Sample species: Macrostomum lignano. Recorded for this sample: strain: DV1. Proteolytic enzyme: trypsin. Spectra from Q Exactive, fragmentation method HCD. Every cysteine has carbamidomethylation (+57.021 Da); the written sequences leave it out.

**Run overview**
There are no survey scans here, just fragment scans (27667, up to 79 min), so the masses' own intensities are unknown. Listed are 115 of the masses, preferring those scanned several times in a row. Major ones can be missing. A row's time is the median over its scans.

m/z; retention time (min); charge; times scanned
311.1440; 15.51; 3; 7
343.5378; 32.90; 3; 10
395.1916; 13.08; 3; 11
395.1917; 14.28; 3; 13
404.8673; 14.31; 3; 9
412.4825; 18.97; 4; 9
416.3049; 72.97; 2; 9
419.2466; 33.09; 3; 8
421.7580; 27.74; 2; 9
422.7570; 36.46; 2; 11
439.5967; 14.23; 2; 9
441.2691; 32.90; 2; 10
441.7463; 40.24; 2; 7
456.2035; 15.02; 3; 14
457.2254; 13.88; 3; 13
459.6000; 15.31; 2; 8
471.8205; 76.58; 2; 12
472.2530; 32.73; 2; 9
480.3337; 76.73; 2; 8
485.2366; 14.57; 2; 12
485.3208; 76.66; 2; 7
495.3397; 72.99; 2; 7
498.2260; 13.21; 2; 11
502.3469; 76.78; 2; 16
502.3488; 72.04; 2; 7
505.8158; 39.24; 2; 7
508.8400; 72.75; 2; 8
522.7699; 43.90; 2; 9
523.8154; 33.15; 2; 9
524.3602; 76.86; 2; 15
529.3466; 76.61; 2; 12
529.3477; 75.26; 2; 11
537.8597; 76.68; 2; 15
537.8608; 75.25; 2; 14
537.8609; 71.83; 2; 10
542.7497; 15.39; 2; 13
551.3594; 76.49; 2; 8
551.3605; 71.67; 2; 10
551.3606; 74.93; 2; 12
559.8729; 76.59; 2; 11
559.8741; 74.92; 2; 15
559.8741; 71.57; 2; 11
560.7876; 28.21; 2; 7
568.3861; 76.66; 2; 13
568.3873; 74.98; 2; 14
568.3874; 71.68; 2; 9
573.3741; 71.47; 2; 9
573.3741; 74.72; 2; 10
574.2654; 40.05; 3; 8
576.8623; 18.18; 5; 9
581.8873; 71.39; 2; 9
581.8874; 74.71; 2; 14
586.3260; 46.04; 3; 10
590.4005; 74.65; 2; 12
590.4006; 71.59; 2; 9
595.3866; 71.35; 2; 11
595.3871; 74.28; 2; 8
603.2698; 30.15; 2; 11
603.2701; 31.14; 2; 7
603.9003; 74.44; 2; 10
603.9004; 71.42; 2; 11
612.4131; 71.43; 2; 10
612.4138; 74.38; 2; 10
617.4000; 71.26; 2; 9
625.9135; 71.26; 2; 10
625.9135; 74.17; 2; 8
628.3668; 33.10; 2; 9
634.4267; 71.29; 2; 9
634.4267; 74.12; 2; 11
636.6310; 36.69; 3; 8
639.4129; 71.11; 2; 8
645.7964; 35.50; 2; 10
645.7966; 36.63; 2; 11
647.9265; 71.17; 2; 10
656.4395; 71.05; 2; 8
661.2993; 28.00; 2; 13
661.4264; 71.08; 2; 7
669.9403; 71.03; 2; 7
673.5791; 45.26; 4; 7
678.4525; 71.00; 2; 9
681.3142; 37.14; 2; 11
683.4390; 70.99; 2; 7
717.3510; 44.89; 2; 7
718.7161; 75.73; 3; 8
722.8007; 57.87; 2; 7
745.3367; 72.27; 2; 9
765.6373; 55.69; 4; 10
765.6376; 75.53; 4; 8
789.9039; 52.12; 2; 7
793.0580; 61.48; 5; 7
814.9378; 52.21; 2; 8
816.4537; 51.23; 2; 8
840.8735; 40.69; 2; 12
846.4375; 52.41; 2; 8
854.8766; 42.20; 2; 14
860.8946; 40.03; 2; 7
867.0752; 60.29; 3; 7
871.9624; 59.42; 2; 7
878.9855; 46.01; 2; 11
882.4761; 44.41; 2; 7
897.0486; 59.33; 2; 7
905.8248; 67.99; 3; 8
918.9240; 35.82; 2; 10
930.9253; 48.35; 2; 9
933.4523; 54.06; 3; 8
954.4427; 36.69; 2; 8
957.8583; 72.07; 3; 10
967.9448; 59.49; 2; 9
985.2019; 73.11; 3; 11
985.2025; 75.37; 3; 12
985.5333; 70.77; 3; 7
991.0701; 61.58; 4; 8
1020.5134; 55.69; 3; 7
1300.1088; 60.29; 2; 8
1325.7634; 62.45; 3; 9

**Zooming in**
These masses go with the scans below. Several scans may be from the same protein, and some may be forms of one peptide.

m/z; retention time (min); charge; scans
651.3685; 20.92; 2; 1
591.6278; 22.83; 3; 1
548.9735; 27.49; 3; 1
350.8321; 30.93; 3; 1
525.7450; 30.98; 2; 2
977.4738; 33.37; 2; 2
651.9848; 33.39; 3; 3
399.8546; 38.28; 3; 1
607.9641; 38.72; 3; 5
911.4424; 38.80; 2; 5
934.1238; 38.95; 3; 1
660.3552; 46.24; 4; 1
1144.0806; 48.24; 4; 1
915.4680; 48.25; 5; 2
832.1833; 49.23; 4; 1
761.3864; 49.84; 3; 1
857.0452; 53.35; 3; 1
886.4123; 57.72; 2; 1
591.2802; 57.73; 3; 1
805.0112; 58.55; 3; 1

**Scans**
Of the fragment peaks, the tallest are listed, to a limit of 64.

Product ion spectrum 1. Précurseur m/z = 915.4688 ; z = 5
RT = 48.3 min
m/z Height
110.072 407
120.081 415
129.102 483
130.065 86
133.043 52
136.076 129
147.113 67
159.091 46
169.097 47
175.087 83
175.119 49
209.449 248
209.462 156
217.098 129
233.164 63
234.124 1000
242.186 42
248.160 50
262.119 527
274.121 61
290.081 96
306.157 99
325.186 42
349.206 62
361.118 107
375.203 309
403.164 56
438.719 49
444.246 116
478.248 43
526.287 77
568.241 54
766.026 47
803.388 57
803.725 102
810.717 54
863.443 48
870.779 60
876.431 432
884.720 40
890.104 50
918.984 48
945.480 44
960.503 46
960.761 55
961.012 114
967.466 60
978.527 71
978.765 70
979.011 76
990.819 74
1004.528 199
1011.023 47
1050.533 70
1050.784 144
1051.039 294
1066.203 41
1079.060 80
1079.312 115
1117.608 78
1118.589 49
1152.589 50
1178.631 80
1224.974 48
Possible peptides:
* NFICEAPAHPAAQRPQFQIEPEHLFITEALIKPATEETTK [highly likely, 90%]
From: Ig-like domain-containing protein (A0A1I8I158)
Matched peaks:
immonium H 110.07
immonium F 120.08
y1-H2O 129.10
immonium C(cam) 133.04
y1 147.11
internal AP 169.10
a2 234.12
internal IK 242.19
y2 248.16
b2 262.12
internal IC 274.12
internal CE 290.08
internal PAH 306.16
y3 349.21
internal CEA 361.12
b3 375.20
internal ICE 403.16
y8^2+ 438.72
y4 478.25
y8 876.43
y9 1004.53
y10 1117.61
y31^3+ 1178.63

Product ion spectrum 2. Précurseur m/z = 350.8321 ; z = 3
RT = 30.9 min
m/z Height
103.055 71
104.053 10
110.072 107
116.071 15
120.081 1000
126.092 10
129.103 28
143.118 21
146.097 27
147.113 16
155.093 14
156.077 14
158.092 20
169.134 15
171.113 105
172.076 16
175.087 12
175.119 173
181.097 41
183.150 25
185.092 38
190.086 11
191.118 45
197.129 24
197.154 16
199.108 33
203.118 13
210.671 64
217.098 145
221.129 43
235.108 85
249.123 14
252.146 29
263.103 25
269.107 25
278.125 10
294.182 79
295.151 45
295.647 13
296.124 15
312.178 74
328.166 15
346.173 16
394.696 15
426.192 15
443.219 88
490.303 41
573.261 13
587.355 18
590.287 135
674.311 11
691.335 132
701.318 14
Possible peptides:
* FDPTFMHR [almost certain, 99%]
From: Ig-like domain-containing protein (A0A1I8I158)
Matched peaks:
immonium M 104.05
immonium H 110.07
immonium F 120.08
y1-NH3 158.09
internal PT-CO 171.11
y1 175.12
internal PT-H2O 181.10
internal PT 199.11
internal TF-CO 221.13
a2 235.11
internal TF 249.12
b2 263.10
internal MH 269.11
y2-NH3 295.15
y4^2+ 295.65
y2 312.18
y5^2+ 346.17
y6^2+ 394.70
y3-NH3 426.19
y3 443.22
y4-NH3 573.26
y4 590.29
y5-NH3 674.31
y5 691.34

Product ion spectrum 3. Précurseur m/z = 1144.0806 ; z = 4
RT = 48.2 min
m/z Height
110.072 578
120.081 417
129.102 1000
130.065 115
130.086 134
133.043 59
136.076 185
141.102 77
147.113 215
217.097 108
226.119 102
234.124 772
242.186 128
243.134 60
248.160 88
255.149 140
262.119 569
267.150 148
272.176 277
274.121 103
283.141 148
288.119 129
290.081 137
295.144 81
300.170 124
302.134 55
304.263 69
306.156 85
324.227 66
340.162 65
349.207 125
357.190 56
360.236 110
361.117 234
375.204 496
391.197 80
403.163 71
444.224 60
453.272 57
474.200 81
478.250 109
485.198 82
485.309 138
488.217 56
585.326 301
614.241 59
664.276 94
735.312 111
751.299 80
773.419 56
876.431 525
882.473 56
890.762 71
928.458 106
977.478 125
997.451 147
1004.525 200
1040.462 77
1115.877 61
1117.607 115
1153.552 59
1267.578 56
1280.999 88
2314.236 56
Same neutral mass as scan 1, at another charge and at about the same time. Recurring here: scan 1's b3, y1, y2, y3, y4, y8, y9 and y10.
Possible peptides:
* NFICEAPAHPAAQRPQFQIEPEHLFITEALIKPATEETTK [highly likely, 90%]
From: Ig-like domain-containing protein (A0A1I8I158)
Matched peaks:
immonium H 110.07
immonium F 120.08
y1-H2O 129.10
y1-NH3 130.09
immonium C(cam) 133.04
y1 147.11
internal PQ 226.12
a2 234.12
internal IK 242.19
internal IE 243.13
y2 248.16
b2 262.12
internal IC 274.12
internal CE 290.08
y5-H2O^2+ 295.14
internal TEA 302.13
internal PAH 306.16
y3 349.21
b3-H2O 357.19
internal CEA 361.12
b3 375.20
internal ICE 403.16
internal ICEA 474.20
y4 478.25
b5 664.28
b6 735.31
y8 876.43
y9 1004.53
b9 1040.46
y10 1117.61
b20^2+ 1153.55

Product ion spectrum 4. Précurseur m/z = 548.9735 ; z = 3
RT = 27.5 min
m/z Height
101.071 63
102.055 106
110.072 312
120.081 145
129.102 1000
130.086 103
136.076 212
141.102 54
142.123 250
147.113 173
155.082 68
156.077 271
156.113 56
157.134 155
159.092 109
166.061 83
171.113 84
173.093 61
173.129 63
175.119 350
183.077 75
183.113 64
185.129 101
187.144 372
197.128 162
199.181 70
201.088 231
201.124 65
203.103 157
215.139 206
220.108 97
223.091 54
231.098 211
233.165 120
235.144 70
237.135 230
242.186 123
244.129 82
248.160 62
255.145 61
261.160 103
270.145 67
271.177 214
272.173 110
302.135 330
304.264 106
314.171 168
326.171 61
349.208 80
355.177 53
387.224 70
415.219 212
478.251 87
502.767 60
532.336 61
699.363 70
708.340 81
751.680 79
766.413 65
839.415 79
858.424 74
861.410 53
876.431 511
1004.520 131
Compared with scan 3, the neutral mass is about 2928.39 Da lighter. The peaks in common include that scan's y1, y2, y3, y4, y8 and y9.
Possible peptides:
* ITEALIKPATEETTK [almost certain, 99%]
From: Ig-like domain-containing protein (A0A1I8I158)
Matched peaks:
immonium E 102.06
y1-H2O 129.10
y1-NH3 130.09
y1 147.11
a2 187.14
b2-H2O 197.13
b2 215.14
y2 248.16
internal PAT 270.15
internal TEA 302.14
internal EAL 314.17
b3-H2O 326.17
y3 349.21
a4 387.22
b4 415.22
y4 478.25
y9^2+ 502.77
y6 708.34
y14^2+ 766.41
y8-H2O 858.42
y8 876.43
y9 1004.52

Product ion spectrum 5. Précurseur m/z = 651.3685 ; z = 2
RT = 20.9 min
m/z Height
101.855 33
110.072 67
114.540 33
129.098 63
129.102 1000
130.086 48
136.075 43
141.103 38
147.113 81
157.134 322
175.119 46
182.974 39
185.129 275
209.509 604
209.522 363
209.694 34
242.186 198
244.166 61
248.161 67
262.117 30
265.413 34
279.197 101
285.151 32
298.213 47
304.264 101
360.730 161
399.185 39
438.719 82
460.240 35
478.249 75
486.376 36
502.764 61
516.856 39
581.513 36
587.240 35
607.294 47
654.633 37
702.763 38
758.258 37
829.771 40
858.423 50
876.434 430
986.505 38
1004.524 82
Compared with scan 4, this peptide measures about 343.18 Da lighter. Recurring here: scan 4's y1, y2, y4, y8, y9 and y9^2+.
Possible peptides:
* ALIKPATEETTK [almost certain, 99%]
From: Ig-like domain-containing protein (A0A1I8I158)
Matched peaks:
y1-H2O 129.10
y1-NH3 130.09
y1 147.11
a2 157.13
b2 185.13
y2 248.16
b3 298.21
internal PATE 399.19
y8^2+ 438.72
y4-H2O 460.24
y4 478.25
y9^2+ 502.76
y5 607.29
y8-H2O 858.42
y8 876.43
y9-H2O 986.51
y9 1004.52

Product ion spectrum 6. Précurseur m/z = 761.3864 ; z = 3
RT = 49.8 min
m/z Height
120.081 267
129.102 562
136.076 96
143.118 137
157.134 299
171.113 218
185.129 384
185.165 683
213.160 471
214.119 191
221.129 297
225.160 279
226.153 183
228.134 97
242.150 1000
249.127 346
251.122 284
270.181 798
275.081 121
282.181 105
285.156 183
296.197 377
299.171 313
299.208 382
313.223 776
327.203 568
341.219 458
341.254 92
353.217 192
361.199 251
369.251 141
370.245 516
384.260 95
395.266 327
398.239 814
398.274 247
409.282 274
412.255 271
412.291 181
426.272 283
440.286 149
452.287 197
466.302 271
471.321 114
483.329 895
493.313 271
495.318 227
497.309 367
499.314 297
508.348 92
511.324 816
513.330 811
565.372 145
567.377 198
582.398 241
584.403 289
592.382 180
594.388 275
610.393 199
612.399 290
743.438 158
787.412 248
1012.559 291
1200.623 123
Possible peptides:
* IVTFNCLAYGMPKPTVEWR [more likely than not, 80%]
* something else [less likely, 20%]
From: Ig-like domain-containing protein (A0A1I8I158), if the peptide is right
Matched peaks:
immonium F 120.08
immonium Y 136.08
a2 185.17
b2 213.16
b3-H2O 296.20
y2 361.20
y6 787.41
y8 1012.56
y10 1200.62

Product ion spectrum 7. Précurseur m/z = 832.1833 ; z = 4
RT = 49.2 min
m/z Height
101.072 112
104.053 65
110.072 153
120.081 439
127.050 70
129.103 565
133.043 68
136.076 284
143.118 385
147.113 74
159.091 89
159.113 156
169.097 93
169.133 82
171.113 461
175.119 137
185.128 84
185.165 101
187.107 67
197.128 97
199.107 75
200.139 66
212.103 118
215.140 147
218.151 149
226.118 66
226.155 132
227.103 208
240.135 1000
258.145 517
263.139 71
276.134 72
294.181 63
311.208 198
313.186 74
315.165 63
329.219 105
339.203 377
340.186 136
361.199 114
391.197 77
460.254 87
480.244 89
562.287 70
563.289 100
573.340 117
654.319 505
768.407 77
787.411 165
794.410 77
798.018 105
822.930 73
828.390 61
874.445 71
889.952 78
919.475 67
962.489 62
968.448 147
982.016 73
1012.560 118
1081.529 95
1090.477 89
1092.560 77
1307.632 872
Possible peptides:
* KADKEARPFIVTFNCLAYGMPKPTVEWR at M+1 [about even, 50%]
* KADKEARPFIVTFN(deam)CLAYGMPKPTVEWR [less likely, 10%]
* something else [about even, 40%]
Deamidation and a 13C precursor both add about 1 Da.
From: Ig-like domain-containing protein (A0A1I8I158), if the peptide is right
Matched peaks (first sequence):
immonium M 104.05
immonium F 120.08
immonium C(cam) 133.04
immonium Y 136.08
immonium W 159.09
y1 175.12
b2 200.14
b3 315.17
y2 361.20
y6 787.41
y8 1012.56

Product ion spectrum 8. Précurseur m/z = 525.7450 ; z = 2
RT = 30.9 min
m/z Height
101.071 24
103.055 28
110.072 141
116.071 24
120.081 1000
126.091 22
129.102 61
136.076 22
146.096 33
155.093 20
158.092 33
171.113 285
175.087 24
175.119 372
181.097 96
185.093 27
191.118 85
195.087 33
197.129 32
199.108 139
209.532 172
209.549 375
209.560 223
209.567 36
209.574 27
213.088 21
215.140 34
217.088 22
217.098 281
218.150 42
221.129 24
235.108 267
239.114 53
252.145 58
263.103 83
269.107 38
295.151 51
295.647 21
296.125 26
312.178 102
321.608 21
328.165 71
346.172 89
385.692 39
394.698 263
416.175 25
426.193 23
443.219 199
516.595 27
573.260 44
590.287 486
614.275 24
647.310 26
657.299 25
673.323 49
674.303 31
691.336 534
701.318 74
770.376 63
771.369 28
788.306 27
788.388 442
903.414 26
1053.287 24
The same neutral mass as scan 2, at another charge and at about the same time. The peaks in common include scan 2's y1, y2, y3, y4, y4^2+, y5, y5^2+ and y6^2+.
Possible peptides:
* FDPTFMHR [almost certain, 99%]
From: Ig-like domain-containing protein (A0A1I8I158)
Matched peaks:
immonium H 110.07
immonium F 120.08
y1-NH3 158.09
internal PT-CO 171.11
y1 175.12
internal PT-H2O 181.10
internal DP-CO 185.09
internal PT 199.11
internal DP 213.09
a2 235.11
b2 263.10
internal MH 269.11
y2-NH3 295.15
y4^2+ 295.65
y2 312.18
y5^2+ 346.17
y6-H2O^2+ 385.69
y6^2+ 394.70
internal FMH 416.18
y3-NH3 426.19
y3 443.22
y4-NH3 573.26
y4 590.29
internal PTFMH 614.28
y5-H2O 673.32
y5-NH3 674.30
y5 691.34
y6-H2O 770.38
y6-NH3 771.37
y6 788.39
y7 903.41

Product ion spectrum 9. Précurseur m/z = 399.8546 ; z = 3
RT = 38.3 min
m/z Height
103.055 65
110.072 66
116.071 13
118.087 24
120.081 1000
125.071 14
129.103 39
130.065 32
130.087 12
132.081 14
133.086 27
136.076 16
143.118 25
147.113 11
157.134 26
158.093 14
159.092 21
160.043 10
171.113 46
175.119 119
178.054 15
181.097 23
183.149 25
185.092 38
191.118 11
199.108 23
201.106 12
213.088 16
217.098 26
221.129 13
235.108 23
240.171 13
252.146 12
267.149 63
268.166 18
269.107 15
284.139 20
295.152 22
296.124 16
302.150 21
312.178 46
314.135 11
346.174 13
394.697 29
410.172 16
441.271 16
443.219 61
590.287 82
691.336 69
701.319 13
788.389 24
Against scan 8, the neutral mass is about 147.07 Da heavier. Shared peaks include that scan's y1, y2, y3, y4, y5, y5^2+, y6 and y6^2+. Shifted by that mass: that scan's b2 to 410.17 (b3 here).
Possible peptides:
* FFDPTFMHR [almost certain, 99%]
From: Ig-like domain-containing protein (A0A1I8I158)
Matched peaks:
immonium H 110.07
immonium F 120.08
y1-NH3 158.09
internal PT-CO 171.11
y1 175.12
internal PT-H2O 181.10
internal DP-CO 185.09
internal PT 199.11
internal DP 213.09
a2 267.15
internal MH 269.11
y2-NH3 295.15
internal DPT-H2O 296.12
y2 312.18
internal DPT 314.14
y5^2+ 346.17
y6^2+ 394.70
b3 410.17
y3 443.22
y4 590.29
y5 691.34
y6 788.39

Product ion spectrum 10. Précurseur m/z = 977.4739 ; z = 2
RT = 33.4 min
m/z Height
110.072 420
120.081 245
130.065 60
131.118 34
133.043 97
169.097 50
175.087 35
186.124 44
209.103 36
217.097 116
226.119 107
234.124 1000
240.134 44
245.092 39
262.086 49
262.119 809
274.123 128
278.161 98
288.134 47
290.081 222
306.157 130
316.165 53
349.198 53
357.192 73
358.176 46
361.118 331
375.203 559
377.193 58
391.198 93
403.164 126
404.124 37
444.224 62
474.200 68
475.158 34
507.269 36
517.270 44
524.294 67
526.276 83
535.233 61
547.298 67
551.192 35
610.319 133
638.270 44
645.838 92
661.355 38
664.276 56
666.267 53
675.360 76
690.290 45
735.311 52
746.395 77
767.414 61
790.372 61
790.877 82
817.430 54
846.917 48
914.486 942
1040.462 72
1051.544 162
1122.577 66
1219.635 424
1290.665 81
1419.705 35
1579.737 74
Relative to scan 3, the neutral mass is about 2619.36 Da lighter. Recurring here: that scan's b2, b3, b5, b6 and b9.
Possible peptides:
* NFICEAPAHPAAQRPQF [almost certain, 99%]
From: Ig-like domain-containing protein (A0A1I8I158)
Matched peaks:
immonium H 110.07
immonium F 120.08
immonium C(cam) 133.04
internal AP 169.10
internal AH 209.10
internal PQ 226.12
a2 234.12
internal APA 240.13
b2-NH3 245.09
internal CE-CO 262.09
b2 262.12
internal IC 274.12
internal CE 290.08
internal PAH 306.16
b3-H2O 357.19
b3-NH3 358.18
internal CEA 361.12
b3 375.20
internal APAH 377.19
y3 391.20
internal ICE 403.16
internal ICEA 474.20
internal PAAQR 524.29
y9^2+ 526.28
b4 535.23
y4 547.30
y11^2+ 610.32
y12^2+ 645.84
b5 664.28
y5 675.36
b6 735.31
y6 746.40
y14^2+ 790.37
y14^2+ 13C 790.88
y7 817.43
y15^2+ 846.92
y8 914.49
b9 1040.46
y9 1051.54
y10 1122.58
y11 1219.64
y12 1290.67
y13 1419.71
y14 1579.74

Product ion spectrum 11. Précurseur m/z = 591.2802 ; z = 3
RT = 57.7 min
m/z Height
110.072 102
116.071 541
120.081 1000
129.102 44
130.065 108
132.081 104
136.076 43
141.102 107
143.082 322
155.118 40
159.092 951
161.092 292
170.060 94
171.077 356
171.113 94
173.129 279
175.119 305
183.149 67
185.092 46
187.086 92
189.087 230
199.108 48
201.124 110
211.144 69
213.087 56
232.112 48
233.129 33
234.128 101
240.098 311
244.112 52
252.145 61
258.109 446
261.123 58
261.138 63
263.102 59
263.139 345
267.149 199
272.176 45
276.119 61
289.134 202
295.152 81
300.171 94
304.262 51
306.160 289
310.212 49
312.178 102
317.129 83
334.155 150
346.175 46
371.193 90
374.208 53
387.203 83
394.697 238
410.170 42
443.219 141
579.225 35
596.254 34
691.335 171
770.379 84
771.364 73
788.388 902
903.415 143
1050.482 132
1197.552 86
Compared with scan 9, the neutral mass is about 574.28 Da heavier. The peaks in common include that scan's y1, y2, y3, y5, y5^2+, y6 and y6^2+.
Possible peptides:
* STSLWFFDPTFMHR [almost certain, 99%]
From: Ig-like domain-containing protein (A0A1I8I158)
Matched peaks:
immonium H 110.07
immonium F 120.08
immonium W 159.09
a2 161.09
b2-H2O 171.08
internal PT-CO 171.11
internal SL-CO 173.13
y1 175.12
internal DP-CO 185.09
b2 189.09
internal PT 199.11
internal SL 201.12
internal DP 213.09
b3-H2O 258.11
internal FD 263.10
internal LW-CO 272.18
b3 276.12
y2-NH3 295.15
internal LW 300.17
internal WF-CO 306.16
y2 312.18
internal WF 334.16
y5^2+ 346.18
b4-H2O 371.19
internal SLW 387.20
y6^2+ 394.70
internal FFD 410.17
y3 443.22
internal WFFD 596.25
y5 691.34
y6-H2O 770.38
y6-NH3 771.36
y6 788.39
y7 903.42
y8 1050.48
y9 1197.55

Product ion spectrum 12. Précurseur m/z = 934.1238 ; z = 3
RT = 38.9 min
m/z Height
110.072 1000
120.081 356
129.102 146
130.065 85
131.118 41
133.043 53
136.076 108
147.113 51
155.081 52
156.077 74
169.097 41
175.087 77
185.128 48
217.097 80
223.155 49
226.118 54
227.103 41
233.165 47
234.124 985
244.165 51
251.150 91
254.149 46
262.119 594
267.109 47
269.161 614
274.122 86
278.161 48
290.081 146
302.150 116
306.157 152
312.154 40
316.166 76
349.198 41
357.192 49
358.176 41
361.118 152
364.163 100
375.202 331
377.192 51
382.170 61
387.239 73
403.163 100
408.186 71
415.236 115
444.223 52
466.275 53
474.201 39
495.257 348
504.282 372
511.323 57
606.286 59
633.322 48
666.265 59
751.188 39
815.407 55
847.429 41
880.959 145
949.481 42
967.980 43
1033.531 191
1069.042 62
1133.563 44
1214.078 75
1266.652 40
Relative to scan 10, the neutral mass is about 846.42 Da heavier. Recurring here: that scan's b2 and b3. Moved by the same mass, divided by the ion's charge: scan 10's y9^2+ to 949.48 (y16^2+ here), y11^2+ to 1033.53 (y18^2+ here), y12^2+ to 1069.04 (y19^2+ here).
Possible peptides:
* NFICEAPAHPAAQRPQFQIEPEHL [highly likely, 90%]
From: Ig-like domain-containing protein (A0A1I8I158)
Matched peaks:
immonium H 110.07
immonium F 120.08
immonium C(cam) 133.04
internal AP 169.10
internal PQ 226.12
internal EP 227.10
a2 234.12
y2-H2O 251.15
b2 262.12
internal EH 267.11
y2 269.16
internal IC 274.12
internal CE 290.08
internal PAH 306.16
b3-H2O 357.19
b3-NH3 358.18
internal CEA 361.12
internal PEH 364.16
b3 375.20
internal APAH 377.19
internal ICE 403.16
internal ICEA 474.20
y4 495.26
y5-H2O 606.29
y7-H2O 847.43
y15^2+ 880.96
y16^2+ 949.48
y18^2+ 1033.53
y19^2+ 1069.04
y20^2+ 1133.56

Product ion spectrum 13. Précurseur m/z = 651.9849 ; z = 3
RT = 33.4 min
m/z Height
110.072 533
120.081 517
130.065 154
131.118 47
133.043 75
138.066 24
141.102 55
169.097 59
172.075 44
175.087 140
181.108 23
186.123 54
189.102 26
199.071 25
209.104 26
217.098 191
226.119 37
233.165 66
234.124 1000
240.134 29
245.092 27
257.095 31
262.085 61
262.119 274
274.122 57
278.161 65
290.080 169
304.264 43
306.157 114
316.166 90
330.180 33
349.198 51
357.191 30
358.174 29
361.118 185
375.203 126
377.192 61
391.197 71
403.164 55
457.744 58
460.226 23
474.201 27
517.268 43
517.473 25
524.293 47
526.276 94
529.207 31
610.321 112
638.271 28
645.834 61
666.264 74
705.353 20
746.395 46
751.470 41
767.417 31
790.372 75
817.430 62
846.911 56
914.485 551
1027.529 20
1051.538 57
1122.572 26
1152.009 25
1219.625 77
Same neutral mass as scan 10, in a different charge state and at about the same time. Recurring here: scan 10's y9, y9^2+, y10, y11, y11^2+, y12^2+, y14^2+ and y15^2+.
Possible peptides:
* NFICEAPAHPAAQRPQF [almost certain, 99%]
From: Ig-like domain-containing protein (A0A1I8I158)
Matched peaks:
immonium H 110.07
immonium F 120.08
immonium C(cam) 133.04
internal AP-CO 141.10
internal AP 169.10
internal AH-CO 181.11
internal AH 209.10
internal PQ 226.12
a2 234.12
internal APA 240.13
b2-NH3 245.09
internal CE-CO 262.09
b2 262.12
internal IC 274.12
internal CE 290.08
internal PAH 306.16
b3-H2O 357.19
b3-NH3 358.17
internal CEA 361.12
b3 375.20
internal APAH 377.19
y3 391.20
internal ICE 403.16
y8^2+ 457.74
internal ICEA 474.20
internal PAAQR 524.29
y9^2+ 526.28
y11^2+ 610.32
y12^2+ 645.83
y6 746.40
y14^2+ 790.37
y7 817.43
y15^2+ 846.91
y8 914.49
y9 1051.54
y10 1122.57
y11 1219.63

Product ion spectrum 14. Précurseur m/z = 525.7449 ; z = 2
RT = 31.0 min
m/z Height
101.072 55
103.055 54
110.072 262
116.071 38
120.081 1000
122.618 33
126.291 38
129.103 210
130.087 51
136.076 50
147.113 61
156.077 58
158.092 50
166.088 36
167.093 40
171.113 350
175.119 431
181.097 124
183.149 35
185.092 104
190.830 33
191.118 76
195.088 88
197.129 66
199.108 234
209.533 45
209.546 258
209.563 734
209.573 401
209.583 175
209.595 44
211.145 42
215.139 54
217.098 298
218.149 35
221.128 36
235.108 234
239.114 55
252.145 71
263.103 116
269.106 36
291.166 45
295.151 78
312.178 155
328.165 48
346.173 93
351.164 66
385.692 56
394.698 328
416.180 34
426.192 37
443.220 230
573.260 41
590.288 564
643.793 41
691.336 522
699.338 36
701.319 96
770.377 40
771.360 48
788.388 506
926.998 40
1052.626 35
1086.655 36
The same precursor as scan 8 and at about the same time. Shared peaks include scan 8's y1, y2, y3, y4, y5, y5^2+, y6 and y6^2+.
Possible peptides:
* FDPTFMHR [almost certain, 99%]
From: Ig-like domain-containing protein (A0A1I8I158)
Matched peaks:
immonium H 110.07
immonium F 120.08
y1-NH3 158.09
internal PT-CO 171.11
y1 175.12
internal PT-H2O 181.10
internal PT 199.11
a2 235.11
b2 263.10
internal MH 269.11
y2-NH3 295.15
y2 312.18
y5^2+ 346.17
y6-H2O^2+ 385.69
y6^2+ 394.70
y3-NH3 426.19
y3 443.22
y4-NH3 573.26
y4 590.29
y5 691.34
y6-H2O 770.38
y6-NH3 771.36
y6 788.39

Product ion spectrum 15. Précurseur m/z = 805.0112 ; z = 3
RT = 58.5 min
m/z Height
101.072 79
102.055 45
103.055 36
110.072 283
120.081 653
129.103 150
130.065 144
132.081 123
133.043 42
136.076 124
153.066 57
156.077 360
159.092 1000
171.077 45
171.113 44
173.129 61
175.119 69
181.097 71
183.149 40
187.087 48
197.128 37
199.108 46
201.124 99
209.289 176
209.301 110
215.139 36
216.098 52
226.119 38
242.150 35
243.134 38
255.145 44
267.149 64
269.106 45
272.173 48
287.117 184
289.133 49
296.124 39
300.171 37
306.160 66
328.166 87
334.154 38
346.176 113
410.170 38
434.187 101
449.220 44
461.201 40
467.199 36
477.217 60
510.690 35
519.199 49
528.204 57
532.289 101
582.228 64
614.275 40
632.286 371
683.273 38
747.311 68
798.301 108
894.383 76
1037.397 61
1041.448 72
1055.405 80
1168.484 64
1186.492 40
Possible peptides:
* SNQHDTDSTSLWFFDPTFMH [almost certain, 99%]
From: Ig-like domain-containing protein (A0A1I8I158)
Matched peaks:
immonium Q 101.07
immonium H 110.07
immonium F 120.08
y1 156.08
immonium W 159.09
internal PT-CO 171.11
internal SL-CO 173.13
internal PT-H2O 181.10
internal PT 199.11
internal SL 201.12
y2-H2O 269.11
y2 287.12
internal LW 300.17
internal WF-CO 306.16
internal PTF-H2O 328.17
internal WF 334.15
internal PTF 346.18
internal FFD 410.17
y3 434.19
internal FDPT 461.20
b4 467.20
internal PTFM 477.22
b10-H2O^2+ 528.20
b5 582.23
y9^2+ 614.28
y5 632.29
b6 683.27
y6 747.31
b7 798.30
y7 894.38
y8 1041.45
b10-H2O 1055.41
b11-H2O 1168.48
b11 1186.49

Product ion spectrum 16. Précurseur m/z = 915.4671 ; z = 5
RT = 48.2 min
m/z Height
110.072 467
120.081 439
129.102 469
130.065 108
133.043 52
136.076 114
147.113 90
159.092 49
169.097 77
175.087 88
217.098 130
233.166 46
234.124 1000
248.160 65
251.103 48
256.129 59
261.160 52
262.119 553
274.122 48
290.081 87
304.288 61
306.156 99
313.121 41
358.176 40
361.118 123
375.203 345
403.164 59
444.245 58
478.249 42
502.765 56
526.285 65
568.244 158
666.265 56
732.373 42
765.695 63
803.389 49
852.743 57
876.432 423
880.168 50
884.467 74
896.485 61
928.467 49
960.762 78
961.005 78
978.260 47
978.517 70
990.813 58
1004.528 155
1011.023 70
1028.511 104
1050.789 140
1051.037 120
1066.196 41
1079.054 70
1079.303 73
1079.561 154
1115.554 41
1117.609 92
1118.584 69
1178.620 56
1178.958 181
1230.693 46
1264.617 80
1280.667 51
The same neutral mass as scan 3, at another charge and at about the same time. The peaks in common include that scan's b2, b3, y1, y2, y4, y8, y9 and y10.
Possible peptides:
* NFICEAPAHPAAQRPQFQIEPEHLFITEALIKPATEETTK [highly likely, 90%]
From: Ig-like domain-containing protein (A0A1I8I158)
Matched peaks:
immonium H 110.07
immonium F 120.08
y1-H2O 129.10
immonium C(cam) 133.04
y1 147.11
internal AP 169.10
internal FI-CO 233.17
a2 234.12
y2 248.16
internal FI 261.16
b2 262.12
internal IC 274.12
internal CE 290.08
internal PAH 306.16
b3-NH3 358.18
internal CEA 361.12
b3 375.20
internal ICE 403.16
y4 478.25
y9^2+ 502.77
y8 876.43
y16^2+ 896.49
y9 1004.53
y10 1117.61
y31^3+ 1178.62
y31^3+ 13C 1178.96
y11 1230.69

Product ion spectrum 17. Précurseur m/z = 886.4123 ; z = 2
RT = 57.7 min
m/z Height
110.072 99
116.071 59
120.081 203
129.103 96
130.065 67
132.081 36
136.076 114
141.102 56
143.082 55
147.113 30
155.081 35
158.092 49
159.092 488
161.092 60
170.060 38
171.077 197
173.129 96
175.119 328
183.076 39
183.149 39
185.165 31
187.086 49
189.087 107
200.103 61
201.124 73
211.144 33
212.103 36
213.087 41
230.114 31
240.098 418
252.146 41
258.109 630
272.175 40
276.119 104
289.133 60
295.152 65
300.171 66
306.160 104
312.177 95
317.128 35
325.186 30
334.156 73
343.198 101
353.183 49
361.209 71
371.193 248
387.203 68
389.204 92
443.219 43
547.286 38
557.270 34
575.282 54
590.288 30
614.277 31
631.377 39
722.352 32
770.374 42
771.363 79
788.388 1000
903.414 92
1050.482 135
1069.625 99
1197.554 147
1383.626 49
Same neutral mass as scan 11, at another charge and at about the same time. The peaks in common include scan 11's b3, y1, y2, y3, y6, y7, y8 and y9.
Possible peptides:
* STSLWFFDPTFMHR [almost certain, 99%]
From: Ig-like domain-containing protein (A0A1I8I158)
Matched peaks:
immonium H 110.07
immonium F 120.08
y1-NH3 158.09
immonium W 159.09
a2 161.09
b2-H2O 171.08
internal SL-CO 173.13
y1 175.12
b2 189.09
internal SL 201.12
internal DP 213.09
b3-H2O 258.11
internal LW-CO 272.18
b3 276.12
y2-NH3 295.15
internal LW 300.17
internal WF-CO 306.16
y2 312.18
internal WF 334.16
a4 361.21
b4-H2O 371.19
internal SLW 387.20
b4 389.20
y3 443.22
a5 547.29
b5-H2O 557.27
b5 575.28
y4 590.29
internal PTFMH 614.28
b6 722.35
y6-H2O 770.37
y6-NH3 771.36
y6 788.39
y7 903.41
y8 1050.48
y9 1197.55
y10 1383.63

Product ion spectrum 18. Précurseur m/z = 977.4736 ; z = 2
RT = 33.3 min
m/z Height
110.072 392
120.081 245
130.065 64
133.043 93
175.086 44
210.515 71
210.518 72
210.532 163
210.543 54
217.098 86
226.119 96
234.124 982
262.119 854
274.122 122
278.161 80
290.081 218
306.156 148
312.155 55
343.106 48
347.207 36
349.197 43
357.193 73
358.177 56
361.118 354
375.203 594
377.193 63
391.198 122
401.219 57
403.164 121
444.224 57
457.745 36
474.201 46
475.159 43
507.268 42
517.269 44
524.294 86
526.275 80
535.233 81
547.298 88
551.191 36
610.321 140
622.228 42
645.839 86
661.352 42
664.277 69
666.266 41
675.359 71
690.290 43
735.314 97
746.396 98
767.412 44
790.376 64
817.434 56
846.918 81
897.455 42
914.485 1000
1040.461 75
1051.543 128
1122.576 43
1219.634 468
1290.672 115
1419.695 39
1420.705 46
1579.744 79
The same neutral mass as scan 13, at another charge and at about the same time. The peaks in common include scan 13's y9, y9^2+, y10, y11, y11^2+, y12^2+, y14^2+ and y15^2+.
Possible peptides:
* NFICEAPAHPAAQRPQF [almost certain, 99%]
From: Ig-like domain-containing protein (A0A1I8I158)
Matched peaks:
immonium H 110.07
immonium F 120.08
immonium C(cam) 133.04
internal PQ 226.12
a2 234.12
b2 262.12
internal IC 274.12
internal CE 290.08
internal PAH 306.16
internal CEA-H2O 343.11
a3 347.21
b3-H2O 357.19
b3-NH3 358.18
internal CEA 361.12
b3 375.20
internal APAH 377.19
y3 391.20
internal ICE 403.16
y8^2+ 457.75
internal ICEA 474.20
internal PAAQR 524.29
y9^2+ 526.28
b4 535.23
y4 547.30
y11^2+ 610.32
y12^2+ 645.84
b5 664.28
y5 675.36
b6 735.31
y6 746.40
y14^2+ 790.38
y7 817.43
y15^2+ 846.92
y8-NH3 897.46
y8 914.49
b9 1040.46
y9 1051.54
y10 1122.58
y11 1219.63
y12 1290.67
y14 1579.74

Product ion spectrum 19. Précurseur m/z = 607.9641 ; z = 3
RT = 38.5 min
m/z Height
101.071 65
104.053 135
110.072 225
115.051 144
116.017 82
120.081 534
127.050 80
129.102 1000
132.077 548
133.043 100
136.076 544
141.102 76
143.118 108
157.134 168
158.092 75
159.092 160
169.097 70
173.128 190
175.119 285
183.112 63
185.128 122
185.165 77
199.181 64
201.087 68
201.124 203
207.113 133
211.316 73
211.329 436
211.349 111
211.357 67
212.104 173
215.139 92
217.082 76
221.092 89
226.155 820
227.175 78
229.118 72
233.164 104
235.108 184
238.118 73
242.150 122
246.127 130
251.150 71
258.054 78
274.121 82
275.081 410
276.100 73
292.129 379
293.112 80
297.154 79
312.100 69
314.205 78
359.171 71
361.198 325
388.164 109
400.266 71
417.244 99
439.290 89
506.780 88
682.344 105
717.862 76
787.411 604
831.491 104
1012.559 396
Possible peptides:
* NCLAYGMPKPTVEWR [almost certain, 99%]
From: Ig-like domain-containing protein (A0A1I8I158)
Matched peaks:
immonium M 104.05
immonium C(cam) 133.04
immonium Y 136.08
y1-NH3 158.09
immonium W 159.09
y1 175.12
b2-NH3 258.05
b2 275.08
internal AYG 292.13
y2 361.20
b3 388.16
y8^2+ 506.78
y11^2+ 682.34
y12^2+ 717.86
y6 787.41
y8 1012.56

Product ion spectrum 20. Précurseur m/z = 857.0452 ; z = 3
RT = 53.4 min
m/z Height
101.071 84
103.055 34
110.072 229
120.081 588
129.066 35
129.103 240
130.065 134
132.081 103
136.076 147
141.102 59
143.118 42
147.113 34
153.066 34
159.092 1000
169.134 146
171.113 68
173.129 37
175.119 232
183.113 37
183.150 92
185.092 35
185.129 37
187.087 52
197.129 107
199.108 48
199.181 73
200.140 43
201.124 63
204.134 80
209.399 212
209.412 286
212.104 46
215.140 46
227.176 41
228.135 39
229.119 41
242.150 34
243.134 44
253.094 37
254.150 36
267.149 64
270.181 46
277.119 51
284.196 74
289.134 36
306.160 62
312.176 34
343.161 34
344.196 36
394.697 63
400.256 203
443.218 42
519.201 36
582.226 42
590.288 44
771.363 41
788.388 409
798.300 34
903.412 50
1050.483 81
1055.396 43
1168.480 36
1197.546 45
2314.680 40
Against scan 15, the neutral mass is about 156.10 Da heavier. Shared peaks include that scan's b5 and b7. Shifted by that mass: that scan's y1 to 312.18 (y2 here), y2 to 443.22 (y3 here), y3 to 590.29 (y4 here), y5 to 788.39 (y6 here), y6 to 903.41 (y7 here).
Possible peptides:
* SNQHDTDSTSLWFFDPTFMHR [almost certain, 99%]
From: Ig-like domain-containing protein (A0A1I8I158)
Matched peaks:
immonium Q 101.07
immonium H 110.07
immonium F 120.08
immonium W 159.09
internal PT-CO 171.11
internal SL-CO 173.13
y1 175.12
internal SL-H2O 183.11
internal PT 199.11
internal SL 201.12
internal HD 253.09
y2 312.18
y6^2+ 394.70
y3 443.22
b5 582.23
y4 590.29
y6-NH3 771.36
y6 788.39
b7 798.30
y7 903.41
y8 1050.48
b10-H2O 1055.40
b11-H2O 1168.48
y9 1197.55

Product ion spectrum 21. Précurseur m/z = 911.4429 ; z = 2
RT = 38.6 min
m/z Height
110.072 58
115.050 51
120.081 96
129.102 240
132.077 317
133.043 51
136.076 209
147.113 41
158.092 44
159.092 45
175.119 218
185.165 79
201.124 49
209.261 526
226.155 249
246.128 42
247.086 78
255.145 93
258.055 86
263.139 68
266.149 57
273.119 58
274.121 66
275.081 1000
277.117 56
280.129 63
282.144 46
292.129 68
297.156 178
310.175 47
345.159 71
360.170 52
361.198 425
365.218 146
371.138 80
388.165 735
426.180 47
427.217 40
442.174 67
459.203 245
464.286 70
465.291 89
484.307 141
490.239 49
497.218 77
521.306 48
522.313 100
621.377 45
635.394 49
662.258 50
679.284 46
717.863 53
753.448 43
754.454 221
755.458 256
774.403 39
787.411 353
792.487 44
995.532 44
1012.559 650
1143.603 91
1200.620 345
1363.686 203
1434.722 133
Same neutral mass as scan 19, in a different charge state and at about the same time. Shared peaks include that scan's b2, b3, y1, y2, y6, y8 and y12^2+.
Possible peptides:
* NCLAYGMPKPTVEWR [almost certain, 99%]
From: Ig-like domain-containing protein (A0A1I8I158)
Matched peaks:
immonium C(cam) 133.04
immonium Y 136.08
y1-NH3 158.09
immonium W 159.09
y1 175.12
internal TV 201.12
internal PK 226.16
internal CL-CO 246.13
a2 247.09
b2-NH3 258.06
internal CL 274.12
b2 275.08
internal AYG 292.13
internal CLA 345.16
a3 360.17
y2 361.20
b3-NH3 371.14
b3 388.17
internal PTVE 427.22
b4-NH3 442.17
b4 459.20
y3 490.24
b6-NH3 662.26
b6 679.28
y12^2+ 717.86
y13^2+ 774.40
y6 787.41
y8-NH3 995.53
y8 1012.56
y9 1143.60
y10 1200.62
y11 1363.69
y12 1434.72

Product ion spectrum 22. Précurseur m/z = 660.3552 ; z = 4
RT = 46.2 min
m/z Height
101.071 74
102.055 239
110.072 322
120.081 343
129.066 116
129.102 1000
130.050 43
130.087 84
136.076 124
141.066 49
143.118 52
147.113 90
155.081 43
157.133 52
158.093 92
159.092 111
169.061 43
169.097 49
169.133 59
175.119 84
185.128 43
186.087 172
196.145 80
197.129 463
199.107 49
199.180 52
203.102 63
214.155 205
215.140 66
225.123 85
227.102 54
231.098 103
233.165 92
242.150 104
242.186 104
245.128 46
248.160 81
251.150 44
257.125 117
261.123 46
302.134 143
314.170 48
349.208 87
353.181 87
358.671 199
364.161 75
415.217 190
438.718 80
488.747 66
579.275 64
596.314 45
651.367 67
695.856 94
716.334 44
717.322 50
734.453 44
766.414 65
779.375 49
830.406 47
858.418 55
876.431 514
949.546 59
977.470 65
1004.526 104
Relative to scan 4, the neutral mass is about 993.49 Da heavier. Recurring here: that scan's y1, y2, y3, y8, y9 and y14^2+.
Possible peptides:
* QIEPEHLFITEALIKPATEETTK [highly likely, 90%]
From: Ig-like domain-containing protein (A0A1I8I158)
Matched peaks:
a1 101.07
immonium E 102.06
immonium H 110.07
immonium F 120.08
y1-H2O 129.10
y1-NH3 130.09
y1 147.11
internal AL-CO 157.13
internal PA 169.10
internal AL 185.13
internal IT-H2O 197.13
internal EP-CO 199.11
internal TT 203.10
a2 214.16
internal IT 215.14
b2-NH3 225.12
internal EP 227.10
internal TE 231.10
b2 242.15
internal IK 242.19
y2 248.16
internal HL 251.15
internal TEA 302.13
internal EAL 314.17
y3 349.21
b3-H2O 353.18
b6-H2O^2+ 358.67
internal PEH 364.16
b7-H2O^2+ 415.22
y8^2+ 438.72
b8-H2O^2+ 488.75
b5-H2O 579.28
y12^2+ 651.37
b12-H2O^2+ 695.86
b6-H2O 716.33
b6-NH3 717.32
y14^2+ 766.41
y7 779.38
b7-NH3 830.41
y8-H2O 858.42
y8 876.43
b8-NH3 977.47
y9 1004.53

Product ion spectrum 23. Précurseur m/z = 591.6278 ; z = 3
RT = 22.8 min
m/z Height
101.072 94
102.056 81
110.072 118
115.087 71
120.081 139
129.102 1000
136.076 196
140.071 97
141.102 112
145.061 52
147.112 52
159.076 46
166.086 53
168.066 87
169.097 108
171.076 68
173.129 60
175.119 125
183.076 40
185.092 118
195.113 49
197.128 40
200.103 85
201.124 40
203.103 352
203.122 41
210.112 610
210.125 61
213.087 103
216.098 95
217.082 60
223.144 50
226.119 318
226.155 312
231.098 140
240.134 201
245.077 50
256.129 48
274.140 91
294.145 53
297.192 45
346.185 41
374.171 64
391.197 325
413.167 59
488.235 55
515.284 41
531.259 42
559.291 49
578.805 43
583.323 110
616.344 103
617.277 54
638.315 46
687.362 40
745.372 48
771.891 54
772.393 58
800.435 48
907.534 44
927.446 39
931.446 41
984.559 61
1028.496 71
Possible peptides:
* TEKEEKPDEAPKPQF [almost certain, 99%]
From: Ig-like domain-containing protein (A0A1I8I158)
Matched peaks:
immonium Q 101.07
immonium E 102.06
immonium F 120.08
y1 166.09
a2 203.10
b2-H2O 213.09
b2 231.10
y2 294.15
internal APK 297.19
y3-NH3 374.17
y3 391.20
internal PDEA 413.17
b4 488.24
internal KEEK 515.28
y10^2+ 578.81
y5 616.34
b5 617.28
internal PDEAPK 638.32
b6 745.37
y13^2+ 771.89
y13^2+ 13C 772.39
y8 931.45
y9 1028.50

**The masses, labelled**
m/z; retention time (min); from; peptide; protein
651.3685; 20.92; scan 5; ALIKPATEETTK; Ig-like domain-containing protein (A0A1I8I158)
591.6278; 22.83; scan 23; TEKEEKPDEAPKPQF; Ig-like domain-containing protein (A0A1I8I158)
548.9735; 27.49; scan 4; ITEALIKPATEETTK; Ig-like domain-containing protein (A0A1I8I158)
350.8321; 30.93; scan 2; FDPTFMHR; Ig-like domain-containing protein (A0A1I8I158)
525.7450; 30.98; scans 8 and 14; FDPTFMHR; Ig-like domain-containing protein (A0A1I8I158)
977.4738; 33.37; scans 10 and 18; NFICEAPAHPAAQRPQF; Ig-like domain-containing protein (A0A1I8I158)
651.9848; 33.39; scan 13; NFICEAPAHPAAQRPQF; Ig-like domain-containing protein (A0A1I8I158)
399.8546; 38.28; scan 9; FFDPTFMHR; Ig-like domain-containing protein (A0A1I8I158)
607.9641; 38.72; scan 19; NCLAYGMPKPTVEWR; Ig-like domain-containing protein (A0A1I8I158)
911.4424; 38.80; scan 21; NCLAYGMPKPTVEWR; Ig-like domain-containing protein (A0A1I8I158)
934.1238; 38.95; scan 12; NFICEAPAHPAAQRPQFQIEPEHL; Ig-like domain-containing protein (A0A1I8I158)
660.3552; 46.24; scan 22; QIEPEHLFITEALIKPATEETTK; Ig-like domain-containing protein (A0A1I8I158)
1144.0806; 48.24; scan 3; NFICEAPAHPAAQRPQFQIEPEHLFITEALIKPATEETTK; Ig-like domain-containing protein (A0A1I8I158)
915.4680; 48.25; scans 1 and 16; NFICEAPAHPAAQRPQFQIEPEHLFITEALIKPATEETTK; Ig-like domain-containing protein (A0A1I8I158)
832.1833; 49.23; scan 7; KADKEARPFIVTFNCLAYGMPKPTVEWR at M+1 (only a guess); Ig-like domain-containing protein (A0A1I8I158), if the peptide is right
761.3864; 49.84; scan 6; IVTFNCLAYGMPKPTVEWR (uncertain); Ig-like domain-containing protein (A0A1I8I158), if the peptide is right
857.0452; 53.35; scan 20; SNQHDTDSTSLWFFDPTFMHR; Ig-like domain-containing protein (A0A1I8I158)
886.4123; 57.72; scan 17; STSLWFFDPTFMHR; Ig-like domain-containing protein (A0A1I8I158)
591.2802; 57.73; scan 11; STSLWFFDPTFMHR; Ig-like domain-containing protein (A0A1I8I158)
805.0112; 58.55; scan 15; SNQHDTDSTSLWFFDPTFMH; Ig-like domain-containing protein (A0A1I8I158)

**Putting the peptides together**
- Scans 1, 2, 3, 4, 5, 8, 9, 10, 11, 12, 13, 14, 15, 16, 17, 18, 19, 20, 21, 22 and 23: 13 peptides of Ig-like domain-containing protein (A0A1I8I158). These scans cover residues 88-108, 122-136, 161-200 and 214-228 of its 1248 residues. Scans 6 and 7 may belong here too.